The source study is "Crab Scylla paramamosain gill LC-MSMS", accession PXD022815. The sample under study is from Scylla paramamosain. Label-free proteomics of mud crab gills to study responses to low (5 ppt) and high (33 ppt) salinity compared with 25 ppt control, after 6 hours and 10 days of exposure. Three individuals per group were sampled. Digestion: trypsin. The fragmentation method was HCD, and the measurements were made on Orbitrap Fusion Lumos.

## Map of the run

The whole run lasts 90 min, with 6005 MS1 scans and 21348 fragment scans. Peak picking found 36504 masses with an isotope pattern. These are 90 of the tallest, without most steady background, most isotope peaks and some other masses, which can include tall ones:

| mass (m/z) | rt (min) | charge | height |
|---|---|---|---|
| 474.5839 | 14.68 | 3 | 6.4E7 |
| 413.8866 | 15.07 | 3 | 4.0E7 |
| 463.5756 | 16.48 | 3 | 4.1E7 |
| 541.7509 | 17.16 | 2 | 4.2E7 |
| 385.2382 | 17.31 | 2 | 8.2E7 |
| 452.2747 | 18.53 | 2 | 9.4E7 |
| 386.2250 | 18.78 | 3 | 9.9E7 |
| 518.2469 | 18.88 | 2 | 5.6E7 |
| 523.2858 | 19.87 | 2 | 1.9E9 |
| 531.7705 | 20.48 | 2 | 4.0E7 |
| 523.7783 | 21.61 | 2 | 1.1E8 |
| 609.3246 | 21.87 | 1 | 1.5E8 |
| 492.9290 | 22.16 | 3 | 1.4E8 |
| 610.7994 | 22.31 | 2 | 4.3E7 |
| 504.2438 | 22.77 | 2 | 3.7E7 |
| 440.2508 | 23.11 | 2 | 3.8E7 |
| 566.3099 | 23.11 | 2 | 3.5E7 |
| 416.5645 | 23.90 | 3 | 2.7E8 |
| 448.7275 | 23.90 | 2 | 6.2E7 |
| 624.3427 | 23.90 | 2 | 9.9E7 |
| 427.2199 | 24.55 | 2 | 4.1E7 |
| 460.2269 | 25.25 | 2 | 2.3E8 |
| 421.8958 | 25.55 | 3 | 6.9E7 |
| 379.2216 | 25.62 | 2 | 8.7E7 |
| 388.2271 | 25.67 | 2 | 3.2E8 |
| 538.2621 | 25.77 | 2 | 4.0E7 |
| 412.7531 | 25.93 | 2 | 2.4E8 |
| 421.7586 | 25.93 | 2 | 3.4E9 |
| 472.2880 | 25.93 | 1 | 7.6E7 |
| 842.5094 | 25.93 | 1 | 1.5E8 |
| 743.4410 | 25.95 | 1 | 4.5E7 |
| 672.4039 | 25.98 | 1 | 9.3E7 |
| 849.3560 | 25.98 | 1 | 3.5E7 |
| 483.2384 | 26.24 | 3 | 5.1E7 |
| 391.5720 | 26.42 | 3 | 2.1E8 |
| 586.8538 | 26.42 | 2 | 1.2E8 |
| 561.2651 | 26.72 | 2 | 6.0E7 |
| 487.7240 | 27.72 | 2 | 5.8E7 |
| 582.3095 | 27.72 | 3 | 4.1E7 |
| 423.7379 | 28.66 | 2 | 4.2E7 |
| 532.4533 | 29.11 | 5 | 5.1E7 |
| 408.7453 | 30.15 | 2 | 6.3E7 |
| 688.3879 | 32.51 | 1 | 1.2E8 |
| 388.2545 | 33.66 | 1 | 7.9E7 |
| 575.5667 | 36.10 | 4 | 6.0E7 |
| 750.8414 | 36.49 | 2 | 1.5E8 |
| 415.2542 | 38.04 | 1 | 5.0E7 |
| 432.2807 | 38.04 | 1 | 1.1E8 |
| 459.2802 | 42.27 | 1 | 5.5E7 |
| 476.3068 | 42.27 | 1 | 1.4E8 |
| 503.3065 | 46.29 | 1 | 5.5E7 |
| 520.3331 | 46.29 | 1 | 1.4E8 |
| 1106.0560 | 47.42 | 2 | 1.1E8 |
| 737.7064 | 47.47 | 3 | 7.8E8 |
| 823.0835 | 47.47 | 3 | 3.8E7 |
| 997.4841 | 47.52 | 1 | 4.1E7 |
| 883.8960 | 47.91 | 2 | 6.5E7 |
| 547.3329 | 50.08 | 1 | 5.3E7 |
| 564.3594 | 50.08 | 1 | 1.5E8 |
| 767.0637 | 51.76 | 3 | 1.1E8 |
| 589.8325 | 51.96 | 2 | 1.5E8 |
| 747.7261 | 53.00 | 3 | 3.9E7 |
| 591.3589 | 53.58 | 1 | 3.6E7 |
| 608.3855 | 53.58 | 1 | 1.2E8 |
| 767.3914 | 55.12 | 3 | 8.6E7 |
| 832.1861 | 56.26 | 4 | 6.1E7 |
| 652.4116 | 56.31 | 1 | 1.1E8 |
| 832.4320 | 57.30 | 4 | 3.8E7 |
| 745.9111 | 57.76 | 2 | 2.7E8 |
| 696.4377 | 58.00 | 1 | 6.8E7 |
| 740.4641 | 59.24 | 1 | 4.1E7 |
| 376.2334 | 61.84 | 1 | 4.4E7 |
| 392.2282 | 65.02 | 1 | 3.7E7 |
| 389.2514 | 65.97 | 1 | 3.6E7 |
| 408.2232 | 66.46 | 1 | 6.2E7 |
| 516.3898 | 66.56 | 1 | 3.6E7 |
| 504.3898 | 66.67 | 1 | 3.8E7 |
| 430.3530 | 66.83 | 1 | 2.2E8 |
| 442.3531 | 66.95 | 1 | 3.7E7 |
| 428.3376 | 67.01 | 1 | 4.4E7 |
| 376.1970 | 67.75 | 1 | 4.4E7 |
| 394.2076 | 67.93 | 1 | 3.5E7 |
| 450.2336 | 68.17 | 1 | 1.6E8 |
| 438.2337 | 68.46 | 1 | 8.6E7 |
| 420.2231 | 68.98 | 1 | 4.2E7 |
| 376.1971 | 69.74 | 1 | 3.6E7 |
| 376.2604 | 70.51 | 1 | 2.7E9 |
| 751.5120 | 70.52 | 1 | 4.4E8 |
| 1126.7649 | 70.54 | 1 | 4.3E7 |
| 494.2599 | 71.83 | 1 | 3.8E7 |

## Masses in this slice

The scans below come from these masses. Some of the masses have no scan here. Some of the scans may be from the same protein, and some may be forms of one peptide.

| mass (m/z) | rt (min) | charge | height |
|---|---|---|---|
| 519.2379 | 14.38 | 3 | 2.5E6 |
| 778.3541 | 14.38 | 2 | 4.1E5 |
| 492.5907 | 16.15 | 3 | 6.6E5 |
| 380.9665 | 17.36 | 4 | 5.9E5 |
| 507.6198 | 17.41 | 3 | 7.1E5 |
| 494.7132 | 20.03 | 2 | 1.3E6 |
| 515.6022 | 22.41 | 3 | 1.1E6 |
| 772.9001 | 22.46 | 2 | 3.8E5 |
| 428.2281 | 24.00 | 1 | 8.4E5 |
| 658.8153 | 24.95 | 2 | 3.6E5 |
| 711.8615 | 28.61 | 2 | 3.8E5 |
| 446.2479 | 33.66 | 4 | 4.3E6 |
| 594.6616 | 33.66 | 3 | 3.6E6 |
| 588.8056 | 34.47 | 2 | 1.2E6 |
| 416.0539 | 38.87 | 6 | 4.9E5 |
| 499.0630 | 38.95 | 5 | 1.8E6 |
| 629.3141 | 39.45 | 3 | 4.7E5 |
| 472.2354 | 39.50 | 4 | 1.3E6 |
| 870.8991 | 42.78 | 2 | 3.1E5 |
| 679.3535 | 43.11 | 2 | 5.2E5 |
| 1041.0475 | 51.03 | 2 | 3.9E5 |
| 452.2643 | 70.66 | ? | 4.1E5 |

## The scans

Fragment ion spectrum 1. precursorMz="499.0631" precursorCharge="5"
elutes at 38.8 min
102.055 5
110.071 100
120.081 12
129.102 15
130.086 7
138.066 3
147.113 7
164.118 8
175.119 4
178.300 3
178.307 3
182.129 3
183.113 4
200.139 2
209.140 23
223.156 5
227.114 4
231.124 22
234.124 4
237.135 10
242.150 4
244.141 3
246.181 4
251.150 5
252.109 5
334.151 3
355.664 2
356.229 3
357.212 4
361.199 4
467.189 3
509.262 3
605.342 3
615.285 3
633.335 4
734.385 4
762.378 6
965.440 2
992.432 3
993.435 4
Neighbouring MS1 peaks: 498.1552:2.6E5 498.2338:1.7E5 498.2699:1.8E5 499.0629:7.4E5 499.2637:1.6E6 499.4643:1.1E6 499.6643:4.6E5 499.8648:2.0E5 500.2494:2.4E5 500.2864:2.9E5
Fragment assignments: y1 +K = 147.113; y2 +V = 246.181; b2 +HV = 237.135; b4 +DD = 467.189; b6^2+ +SR = 355.664; y1-H2O = 129.102; y1-NH3 = 130.086; y3-H2O = 356.229; y3-NH3 = 357.212; b3-H2O = 334.151; a2 = 209.140; int. LH-CO = 223.156; int. IQ = 242.150; int. SR = 244.141; int. LH = 251.150; int. HN = 252.109; imm. E = 102.055; imm. H = 110.071; imm. F = 120.081
Match: HVDDSRIFEELHNFKHIQVK (confidence 0.90)

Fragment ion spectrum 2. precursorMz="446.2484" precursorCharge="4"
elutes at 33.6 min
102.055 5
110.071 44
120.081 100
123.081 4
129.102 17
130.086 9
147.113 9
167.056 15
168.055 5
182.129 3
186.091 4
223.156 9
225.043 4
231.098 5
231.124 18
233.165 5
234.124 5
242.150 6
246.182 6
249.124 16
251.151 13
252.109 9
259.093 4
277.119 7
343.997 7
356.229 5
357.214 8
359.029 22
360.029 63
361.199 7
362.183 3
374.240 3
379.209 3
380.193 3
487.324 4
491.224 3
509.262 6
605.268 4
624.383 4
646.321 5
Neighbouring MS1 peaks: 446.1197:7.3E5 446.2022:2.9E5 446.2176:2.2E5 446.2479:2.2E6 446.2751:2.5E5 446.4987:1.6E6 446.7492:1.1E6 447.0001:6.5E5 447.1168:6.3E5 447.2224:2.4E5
Fragment assignments: y1 +K = 147.113; y2 +V = 246.182; y3 +Q = 374.240; y4 +I = 487.324; y5 +H = 624.383; y1-H2O = 129.102; y1-NH3 = 130.086; y3-H2O = 356.229; y3-NH3 = 357.214; a2 = 233.165; int. LH-CO = 223.156; int. EE-CO = 231.098; int. IQ = 242.150; int. FE-CO = 249.124; int. LH = 251.151; int. HN = 252.109; int. EE = 259.093; int. FE = 277.119; int. ELH-H2O = 362.183; int. HIQ = 379.209; int. ELH = 380.193; imm. E = 102.055; imm. H = 110.071; imm. F = 120.081
Match: IFEELHNFKHIQVK (confidence 0.90)

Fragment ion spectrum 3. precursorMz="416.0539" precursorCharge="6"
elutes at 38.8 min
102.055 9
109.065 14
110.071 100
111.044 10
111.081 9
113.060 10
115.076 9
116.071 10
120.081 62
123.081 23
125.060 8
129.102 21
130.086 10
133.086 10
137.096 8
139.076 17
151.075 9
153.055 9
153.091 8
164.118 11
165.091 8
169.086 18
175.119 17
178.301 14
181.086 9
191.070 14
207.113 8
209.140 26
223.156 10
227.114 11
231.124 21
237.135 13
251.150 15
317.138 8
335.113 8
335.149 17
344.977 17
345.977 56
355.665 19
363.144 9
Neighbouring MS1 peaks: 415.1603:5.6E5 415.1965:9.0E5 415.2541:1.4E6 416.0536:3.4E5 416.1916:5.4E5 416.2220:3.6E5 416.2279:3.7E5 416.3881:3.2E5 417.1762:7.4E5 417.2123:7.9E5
Fragment assignments: b2 +HV = 237.135; b6^2+ = 355.665; y1-H2O = 129.102; y1-NH3 = 130.086; a2 = 209.140; imm. E = 102.055; imm. H = 110.071; imm. F = 120.081
Match: HVDDSRIFEELHNFKHIQVK (confidence 0.60)

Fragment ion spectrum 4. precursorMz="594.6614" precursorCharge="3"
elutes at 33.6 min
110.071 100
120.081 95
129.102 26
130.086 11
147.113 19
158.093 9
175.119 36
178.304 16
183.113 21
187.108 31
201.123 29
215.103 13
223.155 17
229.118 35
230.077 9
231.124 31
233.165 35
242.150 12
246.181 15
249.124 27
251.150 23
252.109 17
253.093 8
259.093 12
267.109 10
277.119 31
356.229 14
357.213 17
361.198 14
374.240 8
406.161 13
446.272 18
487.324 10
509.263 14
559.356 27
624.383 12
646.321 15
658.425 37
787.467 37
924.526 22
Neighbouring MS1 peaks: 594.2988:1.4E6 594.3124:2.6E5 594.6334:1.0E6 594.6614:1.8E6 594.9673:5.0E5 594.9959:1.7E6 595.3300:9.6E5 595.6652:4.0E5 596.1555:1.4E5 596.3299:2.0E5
Same neutral mass as scan 2, at another charge and at about the same time. Shared peaks include scan 2's y1, y2, y3, y4 and y5.
Fragment assignments: y1 +K = 147.113; y2 +V = 246.181; y3 +Q = 374.240; y4 +I = 487.324; y5 +H = 624.383; y1-H2O = 129.102; y1-NH3 = 130.086; y3-H2O = 356.229; y3-NH3 = 357.213; a2 = 233.165; int. FEE = 406.161; imm. H = 110.071; imm. F = 120.081
Match: IFEELHNFKHIQVK (confidence 0.90)

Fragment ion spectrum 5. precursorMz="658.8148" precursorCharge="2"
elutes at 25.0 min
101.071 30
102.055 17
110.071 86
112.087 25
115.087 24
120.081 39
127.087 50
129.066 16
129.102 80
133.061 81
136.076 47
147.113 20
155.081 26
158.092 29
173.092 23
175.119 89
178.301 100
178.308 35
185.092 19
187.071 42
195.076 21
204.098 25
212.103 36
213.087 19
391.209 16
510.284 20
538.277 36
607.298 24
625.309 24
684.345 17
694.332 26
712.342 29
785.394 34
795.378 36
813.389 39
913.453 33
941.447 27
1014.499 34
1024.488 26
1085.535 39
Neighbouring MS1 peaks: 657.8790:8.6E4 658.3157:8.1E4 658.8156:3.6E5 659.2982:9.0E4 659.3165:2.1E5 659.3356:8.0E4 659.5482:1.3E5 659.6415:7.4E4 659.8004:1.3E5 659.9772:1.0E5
Fragment assignments: y1 +N = 133.061; y2 +A = 204.098; b3 +RFS = 391.209; b4 +F = 538.277; b5 +S = 625.309; b6 +S = 712.342; b7 +T = 813.389; b8 +Q = 941.447; y2-NH3 = 187.071; b5-H2O = 607.298; b6-H2O = 694.332; b7-H2O = 795.378; b9-H2O = 1024.488; a4 = 510.284; a6 = 684.345; a7 = 785.394; a8 = 913.453; imm. Q = 101.071; imm. R-NH3 = 112.087; imm. F = 120.081
Match: RFSFSSTQTAAN (confidence 0.99)

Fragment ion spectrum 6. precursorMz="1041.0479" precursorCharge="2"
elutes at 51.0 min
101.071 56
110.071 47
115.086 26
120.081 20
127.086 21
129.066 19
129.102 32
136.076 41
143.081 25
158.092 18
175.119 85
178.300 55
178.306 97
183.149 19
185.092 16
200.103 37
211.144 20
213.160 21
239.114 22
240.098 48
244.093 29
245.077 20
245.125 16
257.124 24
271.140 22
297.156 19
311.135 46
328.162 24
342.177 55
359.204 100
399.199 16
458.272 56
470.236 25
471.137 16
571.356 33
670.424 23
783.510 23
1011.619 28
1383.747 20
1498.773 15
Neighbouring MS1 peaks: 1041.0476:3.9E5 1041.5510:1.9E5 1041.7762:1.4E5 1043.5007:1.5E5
Fragment assignments: y1 +R = 175.119; y3 +PS = 359.204; y4 +V = 458.272; y5 +I = 571.356; y6 +V = 670.424; y7 +L = 783.510; y9 +EV = 1011.619; y12 +QED = 1383.747; y13 +D = 1498.773; b2 +AA = 143.081; b3 +Q = 271.140; b4 +Q = 399.199; b5 +A = 470.236; y1-NH3 = 158.092; y2-NH3 = 245.125; y3-NH3 = 342.177; a2 = 115.086; int. PS = 185.092; int. AQ = 200.103; int. VL = 213.160; int. DQ = 244.093; int. ED = 245.077; int. QQ = 257.124; int. AQQ = 328.162; imm. Q = 101.071
Match: AAQQAIDQEDEVLVIVPSR (confidence 0.75)

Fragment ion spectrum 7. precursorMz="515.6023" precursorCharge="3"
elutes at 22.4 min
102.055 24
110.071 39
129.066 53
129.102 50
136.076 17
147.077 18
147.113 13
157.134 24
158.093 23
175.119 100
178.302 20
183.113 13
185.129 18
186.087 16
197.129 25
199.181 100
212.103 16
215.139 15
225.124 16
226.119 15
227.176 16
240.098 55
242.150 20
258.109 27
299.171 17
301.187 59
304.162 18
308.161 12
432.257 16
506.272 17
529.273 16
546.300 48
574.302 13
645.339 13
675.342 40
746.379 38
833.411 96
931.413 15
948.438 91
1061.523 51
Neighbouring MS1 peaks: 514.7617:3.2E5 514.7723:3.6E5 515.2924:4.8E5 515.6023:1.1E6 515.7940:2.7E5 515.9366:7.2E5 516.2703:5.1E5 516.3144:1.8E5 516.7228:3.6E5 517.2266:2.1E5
Fragment assignments: y1 +R = 175.119; y2 +E = 304.162; y3 +K = 432.257; y4 +N = 546.300; y5 +E = 675.342; y6 +A = 746.379; y7 +S = 833.411; y8 +D = 948.438; y9 +L = 1061.523; b2 +LI = 227.176; y1-NH3 = 158.093; y4-NH3 = 529.273; y8-NH3 = 931.413; a2 = 199.181; int. EQ-H2O = 240.098; int. QL = 242.150; int. EQ = 258.109; imm. E = 102.055
Match: LIEQLDSAENKER (confidence 0.99)

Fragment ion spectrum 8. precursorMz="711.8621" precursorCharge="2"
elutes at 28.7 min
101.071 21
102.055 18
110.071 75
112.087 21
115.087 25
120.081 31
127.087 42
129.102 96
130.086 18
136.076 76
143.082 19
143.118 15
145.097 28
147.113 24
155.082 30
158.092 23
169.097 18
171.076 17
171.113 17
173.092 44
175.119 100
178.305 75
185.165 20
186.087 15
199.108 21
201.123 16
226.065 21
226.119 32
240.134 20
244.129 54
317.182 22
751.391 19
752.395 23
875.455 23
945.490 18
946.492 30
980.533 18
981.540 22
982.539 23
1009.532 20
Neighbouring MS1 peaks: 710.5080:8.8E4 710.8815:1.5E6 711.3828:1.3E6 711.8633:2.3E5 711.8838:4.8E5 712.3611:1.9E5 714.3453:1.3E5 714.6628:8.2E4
Fragment assignments: y1 +R = 175.119; b2 +TA = 173.092; b3 +A = 244.129; y1-NH3 = 158.092; y9-CH4SO = 945.490; b2-H2O = 155.082; b3-H2O = 226.119; a2 = 145.097; imm. Q = 101.071; imm. R-NH3 = 112.087; imm. F = 120.081
Match: TAAAVAGQFGVM[Oxidation]QR (confidence 0.60)

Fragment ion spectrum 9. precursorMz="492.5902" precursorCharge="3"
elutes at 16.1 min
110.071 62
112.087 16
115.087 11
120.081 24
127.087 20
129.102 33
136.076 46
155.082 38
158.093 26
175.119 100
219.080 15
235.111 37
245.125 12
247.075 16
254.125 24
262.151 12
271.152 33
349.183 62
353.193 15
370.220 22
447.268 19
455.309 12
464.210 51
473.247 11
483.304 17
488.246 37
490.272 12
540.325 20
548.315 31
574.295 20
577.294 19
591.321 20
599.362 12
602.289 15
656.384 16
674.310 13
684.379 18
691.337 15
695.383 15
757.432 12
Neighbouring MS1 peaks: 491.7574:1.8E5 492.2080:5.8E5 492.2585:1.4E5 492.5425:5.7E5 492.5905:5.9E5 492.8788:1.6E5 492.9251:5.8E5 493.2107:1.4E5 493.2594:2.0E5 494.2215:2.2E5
Fragment assignments: y1 +R = 175.119; y2 +S = 262.151; y3 +S = 349.183; y4 +D = 464.210; y5 +L = 577.294; y6 +N = 691.337; b2 +NR = 271.152; b3 +V = 370.220; b4 +I = 483.304; b5 +G = 540.325; b7 +SG = 684.379; y1-NH3 = 158.093; y2-NH3 = 245.125; y6-NH3 = 674.310; b2-NH3 = 254.125; b3-NH3 = 353.193; a4 = 455.309; a7 = 656.384; imm. R-NH3 = 112.087
Match: NRVIGSGTNLDSSR (confidence 0.99)

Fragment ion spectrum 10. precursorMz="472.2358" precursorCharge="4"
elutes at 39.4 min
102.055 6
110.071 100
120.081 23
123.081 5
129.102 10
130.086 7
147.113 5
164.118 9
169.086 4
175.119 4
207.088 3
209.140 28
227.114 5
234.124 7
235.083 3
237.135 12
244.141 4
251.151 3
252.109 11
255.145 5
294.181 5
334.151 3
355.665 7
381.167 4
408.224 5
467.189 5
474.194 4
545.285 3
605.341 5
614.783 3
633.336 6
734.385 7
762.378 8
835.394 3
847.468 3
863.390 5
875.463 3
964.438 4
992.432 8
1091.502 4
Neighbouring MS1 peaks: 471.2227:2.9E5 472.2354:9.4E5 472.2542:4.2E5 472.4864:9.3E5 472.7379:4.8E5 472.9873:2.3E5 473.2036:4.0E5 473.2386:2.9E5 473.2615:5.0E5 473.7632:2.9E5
Compared with scan 1, the neutral mass is about 605.37 Da lighter. Recurring here: that scan's b2, b4, b6^2+ and y1.
Fragment assignments: y1 +K = 147.113; y2 +F = 294.181; y3 +N = 408.224; y4 +H = 545.285; b2 +HV = 237.135; b4 +DD = 467.189; b6^2+ +SR = 355.665; b10^2+ = 614.783; y1-H2O = 129.102; y1-NH3 = 130.086; b3-H2O = 334.151; a2 = 209.140; int. SR = 244.141; int. LH = 251.151; int. HN = 252.109; int. DDSR = 474.194; imm. E = 102.055; imm. H = 110.071; imm. F = 120.081
Match: HVDDSRIFEELHNFK (confidence 0.99)

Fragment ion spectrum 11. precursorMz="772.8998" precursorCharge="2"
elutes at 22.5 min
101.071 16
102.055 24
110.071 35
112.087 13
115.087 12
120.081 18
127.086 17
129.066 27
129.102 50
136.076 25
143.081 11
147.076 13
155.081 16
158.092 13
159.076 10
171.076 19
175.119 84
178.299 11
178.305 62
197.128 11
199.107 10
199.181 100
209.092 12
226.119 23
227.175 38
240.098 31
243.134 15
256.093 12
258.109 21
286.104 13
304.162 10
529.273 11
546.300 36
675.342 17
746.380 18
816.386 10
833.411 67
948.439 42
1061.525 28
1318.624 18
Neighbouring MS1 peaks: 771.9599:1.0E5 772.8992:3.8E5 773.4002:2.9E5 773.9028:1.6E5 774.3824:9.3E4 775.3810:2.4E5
Same neutral mass as scan 7, at another charge and at about the same time. The peaks in common include scan 7's y1, y2, y4, y5, y6, y7, y8 and y9.
Fragment assignments: y1 +R = 175.119; y2 +E = 304.162; y4 +NK = 546.300; y5 +E = 675.342; y6 +A = 746.380; y7 +S = 833.411; y8 +D = 948.439; y9 +L = 1061.525; y11 +EQ = 1318.624; b2 +LI = 227.175; y1-NH3 = 158.092; y4-NH3 = 529.273; y7-NH3 = 816.386; a2 = 199.181; int. SA = 159.076; int. EQ-H2O = 240.098; int. IE = 243.134; int. EQ = 258.109; imm. Q = 101.071; imm. E = 102.055; imm. R-NH3 = 112.087
Match: LIEQLDSAENKER (confidence 0.99)

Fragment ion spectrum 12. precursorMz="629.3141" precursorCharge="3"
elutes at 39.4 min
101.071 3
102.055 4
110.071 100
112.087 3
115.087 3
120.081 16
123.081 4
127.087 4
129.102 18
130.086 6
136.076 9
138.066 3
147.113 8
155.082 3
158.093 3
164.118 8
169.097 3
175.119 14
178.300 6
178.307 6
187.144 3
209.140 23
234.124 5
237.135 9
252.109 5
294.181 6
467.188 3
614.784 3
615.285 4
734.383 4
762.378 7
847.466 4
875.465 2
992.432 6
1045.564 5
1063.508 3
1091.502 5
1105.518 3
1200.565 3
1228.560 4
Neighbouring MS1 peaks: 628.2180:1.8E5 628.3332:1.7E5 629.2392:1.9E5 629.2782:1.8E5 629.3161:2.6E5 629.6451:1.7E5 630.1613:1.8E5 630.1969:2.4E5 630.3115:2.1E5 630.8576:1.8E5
Same neutral mass as scan 10, at another charge and at about the same time. Recurring here: that scan's b2, b4, b10^2+, y1 and y2.
Fragment assignments: y1 +K = 147.113; y2 +F = 294.181; b2 +HV = 237.135; b4 +DD = 467.188; b10 = 1228.560; b10^2+ = 614.784; y1-H2O = 129.102; y1-NH3 = 130.086; a2 = 209.140; a10 = 1200.565; int. HN = 252.109; imm. E = 102.055; imm. H = 110.071; imm. R-NH3 = 112.087; imm. F = 120.081; b10^2+ M+1 = 615.285
Match: HVDDSRIFEELHNFK (confidence 0.90)

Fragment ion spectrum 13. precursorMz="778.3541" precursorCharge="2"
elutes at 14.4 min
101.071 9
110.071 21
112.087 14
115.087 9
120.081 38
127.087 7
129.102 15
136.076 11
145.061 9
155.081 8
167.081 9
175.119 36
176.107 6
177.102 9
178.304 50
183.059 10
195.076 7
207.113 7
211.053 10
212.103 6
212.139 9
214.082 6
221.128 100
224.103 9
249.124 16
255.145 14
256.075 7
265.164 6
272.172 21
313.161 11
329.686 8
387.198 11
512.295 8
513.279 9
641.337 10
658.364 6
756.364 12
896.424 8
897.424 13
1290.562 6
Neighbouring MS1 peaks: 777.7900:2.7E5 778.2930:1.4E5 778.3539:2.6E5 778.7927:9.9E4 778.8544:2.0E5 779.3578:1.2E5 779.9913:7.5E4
Fragment assignments: y1 +R = 175.119; y2 +P = 272.172; y5 +ETR = 658.364; b2 +TF = 249.124; y2-NH3 = 255.145; y4-NH3 = 512.295; y5-NH3 = 641.337; y6-NH3 = 756.364; y12-NH3 = 1290.562; a2 = 221.128; int. SG = 145.061; int. ETR = 387.198; imm. R-NH3 = 112.087; imm. F = 120.081
Match: TFSGSSTDDETRPR (confidence 0.90)

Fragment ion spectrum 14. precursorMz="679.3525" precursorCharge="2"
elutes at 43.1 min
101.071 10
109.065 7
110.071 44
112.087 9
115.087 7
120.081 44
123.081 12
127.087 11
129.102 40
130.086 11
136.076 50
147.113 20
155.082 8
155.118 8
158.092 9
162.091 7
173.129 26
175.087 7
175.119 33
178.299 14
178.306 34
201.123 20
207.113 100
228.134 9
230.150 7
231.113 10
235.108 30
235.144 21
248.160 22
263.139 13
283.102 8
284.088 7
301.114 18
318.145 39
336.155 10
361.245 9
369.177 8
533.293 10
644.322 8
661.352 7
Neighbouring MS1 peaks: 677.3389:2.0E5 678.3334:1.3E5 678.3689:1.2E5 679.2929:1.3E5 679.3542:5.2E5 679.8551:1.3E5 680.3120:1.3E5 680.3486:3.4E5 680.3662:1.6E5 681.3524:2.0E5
Fragment assignments: y1 +K = 147.113; y2 +T = 248.160; y3 +L = 361.245; y5 +GD = 533.293; y6 +Q = 661.352; b2 +SF = 235.108; b3 +T = 336.155; y1-H2O = 129.102; y1-NH3 = 130.086; y2-H2O = 230.150; y6-NH3 = 644.322; b3-H2O = 318.145; a2 = 207.113; int. TV-CO = 173.129; int. TV = 201.123; int. VQ = 228.134; int. VY-CO = 235.144; int. VY = 263.139; int. QGD = 301.114; imm. Q = 101.071; imm. F = 120.081; imm. Y = 136.076
Match: SFTVYVQGDLTK (confidence 0.99)

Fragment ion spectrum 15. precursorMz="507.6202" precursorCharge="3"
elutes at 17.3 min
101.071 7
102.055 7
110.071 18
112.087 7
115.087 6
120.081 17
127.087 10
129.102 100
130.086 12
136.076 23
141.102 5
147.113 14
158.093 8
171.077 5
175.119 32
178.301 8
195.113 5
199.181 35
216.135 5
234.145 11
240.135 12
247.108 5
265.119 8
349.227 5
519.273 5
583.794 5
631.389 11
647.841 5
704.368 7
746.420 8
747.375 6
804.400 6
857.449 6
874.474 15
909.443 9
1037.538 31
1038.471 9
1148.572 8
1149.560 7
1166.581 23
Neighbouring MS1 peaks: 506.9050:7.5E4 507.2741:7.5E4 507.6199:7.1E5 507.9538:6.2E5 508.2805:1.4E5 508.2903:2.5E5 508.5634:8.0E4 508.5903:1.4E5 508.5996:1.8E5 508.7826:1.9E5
Fragment assignments: y1 +K = 147.113; y2 +S = 234.145; y5 +RLQ = 631.389; y6 +D = 746.420; y7 +Q = 874.474; y8 +Y = 1037.538; y8^2+ = 519.273; y9 +E = 1166.581; y9^2+ = 583.794; y10^2+ +K = 647.841; y1-H2O = 129.102; y1-NH3 = 130.086; y2-H2O = 216.135; y7-NH3 = 857.449; y9-H2O = 1148.572; y9-NH3 = 1149.560; a2 = 199.181; imm. Q = 101.071; imm. E = 102.055; imm. R-NH3 = 112.087; imm. Y = 136.076
Match: LIKEYQDRLQSK (confidence 0.99)

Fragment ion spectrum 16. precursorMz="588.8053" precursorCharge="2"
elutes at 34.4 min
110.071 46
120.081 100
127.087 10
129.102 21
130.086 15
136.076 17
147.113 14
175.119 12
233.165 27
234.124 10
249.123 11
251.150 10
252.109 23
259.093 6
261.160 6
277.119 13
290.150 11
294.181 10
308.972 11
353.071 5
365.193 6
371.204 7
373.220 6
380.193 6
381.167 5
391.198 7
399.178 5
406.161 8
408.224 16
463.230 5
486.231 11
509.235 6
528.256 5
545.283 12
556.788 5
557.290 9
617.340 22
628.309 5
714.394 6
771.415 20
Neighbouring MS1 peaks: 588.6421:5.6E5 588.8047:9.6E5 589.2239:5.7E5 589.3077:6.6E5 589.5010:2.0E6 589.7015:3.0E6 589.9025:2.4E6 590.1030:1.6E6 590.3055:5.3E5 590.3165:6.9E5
Against scan 10, the neutral mass is about 709.32 Da lighter. Recurring here: scan 10's y1, y2, y3 and y4.
Fragment assignments: y1 +K = 147.113; y2 +F = 294.181; y3 +N = 408.224; y4 +H = 545.283; b2 +IF = 261.160; y1-H2O = 129.102; y1-NH3 = 130.086; y3-NH3 = 391.198; y4-NH3 = 528.256; a2 = 233.165; int. FE-CO = 249.123; int. LH = 251.150; int. HN = 252.109; int. EE = 259.093; int. FE = 277.119; int. LHN = 365.193; int. ELH = 380.193; int. HNF = 399.178; int. FEE = 406.161; int. EELH = 509.235; imm. H = 110.071; imm. F = 120.081
Match: IFEELHNFK (confidence 0.99)

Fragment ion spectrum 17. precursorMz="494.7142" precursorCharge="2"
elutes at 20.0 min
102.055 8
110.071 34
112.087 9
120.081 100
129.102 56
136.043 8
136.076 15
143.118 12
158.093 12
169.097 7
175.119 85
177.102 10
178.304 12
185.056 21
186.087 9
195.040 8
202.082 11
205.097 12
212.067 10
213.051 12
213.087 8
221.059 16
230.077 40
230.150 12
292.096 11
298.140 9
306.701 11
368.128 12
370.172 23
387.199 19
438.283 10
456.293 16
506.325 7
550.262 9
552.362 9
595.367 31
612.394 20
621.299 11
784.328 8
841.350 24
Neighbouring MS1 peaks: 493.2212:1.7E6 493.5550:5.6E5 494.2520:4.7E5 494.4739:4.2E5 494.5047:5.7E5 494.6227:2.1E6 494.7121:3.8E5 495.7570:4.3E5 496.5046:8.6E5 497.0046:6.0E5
Fragment assignments: y1 +R = 175.119; y3 +PD = 387.199; y4 +Y = 550.262; y5 +A = 621.299; y6 +M[Dioxidation] = 784.328; y7 +G = 841.350; b2 +FG = 205.097; b3 +M[Dioxidation] = 368.128; y1-NH3 = 158.093; y3-NH3 = 370.172; a2 = 177.102; int. PD = 213.087; int. GM[Dioxidation] = 221.059; int. GM[Dioxidation]A = 292.096; imm. R-NH3 = 112.087; imm. F = 120.081; imm. Y = 136.076
Match: FGM[Dioxidation]AYPDR (confidence 0.90)

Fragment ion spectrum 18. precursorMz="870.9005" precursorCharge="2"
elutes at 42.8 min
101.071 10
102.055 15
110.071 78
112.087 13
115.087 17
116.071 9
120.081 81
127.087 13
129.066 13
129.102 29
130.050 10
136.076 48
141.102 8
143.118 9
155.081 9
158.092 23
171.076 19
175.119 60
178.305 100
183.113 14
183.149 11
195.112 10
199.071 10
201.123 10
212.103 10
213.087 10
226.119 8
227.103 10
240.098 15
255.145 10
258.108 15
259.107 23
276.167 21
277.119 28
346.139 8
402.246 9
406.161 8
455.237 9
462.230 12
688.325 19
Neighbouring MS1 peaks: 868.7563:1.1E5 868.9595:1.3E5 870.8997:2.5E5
Fragment assignments: y1 +R = 175.119; y2 +T = 276.167; y4 +GE = 462.230; y6 +PE = 688.325; b1 +[Acetyl]-S = 130.050; b2 +F = 277.119; b3 +E = 406.161; y1-NH3 = 158.092; b2-H2O = 259.107; a1 = 102.055; imm. R-NH3 = 112.087; imm. F = 120.081
Match: [Acetyl]-SFESTTSSALPEGETR (confidence 0.90)

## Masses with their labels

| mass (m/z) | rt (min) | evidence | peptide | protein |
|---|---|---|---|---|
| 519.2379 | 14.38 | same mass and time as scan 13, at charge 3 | TFSGSSTDDETRPR | N-myc downstream regulated (A0AAW0UAY8) |
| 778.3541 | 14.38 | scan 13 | TFSGSSTDDETRPR | N-myc downstream regulated (A0AAW0UAY8) |
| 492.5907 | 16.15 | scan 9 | NRVIGSGTNLDSSR | L-lactate dehydrogenase (A0AAW0UXI5) |
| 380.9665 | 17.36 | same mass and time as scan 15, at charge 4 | LIKEYQDRLQSK | N-myc downstream regulated (A0AAW0UAY8) |
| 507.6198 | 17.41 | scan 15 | LIKEYQDRLQSK | N-myc downstream regulated (A0AAW0UAY8) |
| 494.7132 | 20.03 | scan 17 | FGM[Dioxidation]AYPDR | N-myc downstream regulated (A0AAW0UAY8) |
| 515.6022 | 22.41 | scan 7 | LIEQLDSAENKER | N-myc downstream regulated (A0AAW0UAY8) |
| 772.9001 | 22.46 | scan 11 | LIEQLDSAENKER | N-myc downstream regulated (A0AAW0UAY8) |
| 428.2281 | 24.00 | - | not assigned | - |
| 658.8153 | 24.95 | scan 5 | RFSFSSTQTAAN | N-myc downstream regulated (A0AAW0UAY8) |
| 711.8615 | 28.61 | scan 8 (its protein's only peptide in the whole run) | TAAAVAGQFGVM[Oxidation]QR (uncertain) | Sulfide:quinone oxidoreductase, mitochondrial (A0AAW0T2D9), if the peptide is right (rests on one peptide) |
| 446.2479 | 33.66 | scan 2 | IFEELHNFKHIQVK | Tyrosinase copper-binding domain-containing protein (A0AAW0T6A2) |
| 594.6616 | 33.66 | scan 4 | IFEELHNFKHIQVK | Tyrosinase copper-binding domain-containing protein (A0AAW0T6A2) |
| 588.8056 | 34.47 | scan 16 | IFEELHNFK | Tyrosinase copper-binding domain-containing protein (A0AAW0T6A2) |
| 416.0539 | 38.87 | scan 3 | HVDDSRIFEELHNFKHIQVK (uncertain) | Tyrosinase copper-binding domain-containing protein (A0AAW0T6A2), if the peptide is right |
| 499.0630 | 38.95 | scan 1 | HVDDSRIFEELHNFKHIQVK | Tyrosinase copper-binding domain-containing protein (A0AAW0T6A2) |
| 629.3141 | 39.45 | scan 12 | HVDDSRIFEELHNFK | Tyrosinase copper-binding domain-containing protein (A0AAW0T6A2) |
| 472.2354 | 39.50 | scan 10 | HVDDSRIFEELHNFK | Tyrosinase copper-binding domain-containing protein (A0AAW0T6A2) |
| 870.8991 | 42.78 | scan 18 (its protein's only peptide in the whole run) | [Acetyl]-SFESTTSSALPEGETR | Sxl-2 (A0A6M4APN6) (rests on one peptide) |
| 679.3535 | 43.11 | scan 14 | SFTVYVQGDLTK | N-myc downstream regulated (A0AAW0UAY8) |
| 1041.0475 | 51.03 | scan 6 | AAQQAIDQEDEVLVIVPSR (uncertain) | - |
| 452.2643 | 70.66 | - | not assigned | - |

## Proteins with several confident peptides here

- Scans 1, 2, 4, 10, 12 and 16: 4 peptides of Tyrosinase copper-binding domain-containing protein (O3P69_015327, A0AAW0T6A2). These scans cover residues 650-669 of its 674 residues. Scan 3 may belong here too.
- Scans 5, 7, 11, 13, 14, 15 and 17: 6 peptides of N-myc downstream regulated (O3P69_004730, A0AAW0UAY8). These scans cover residues 13-24, 120-127, 178-202, 305-318 and 335-346 of its 346 residues.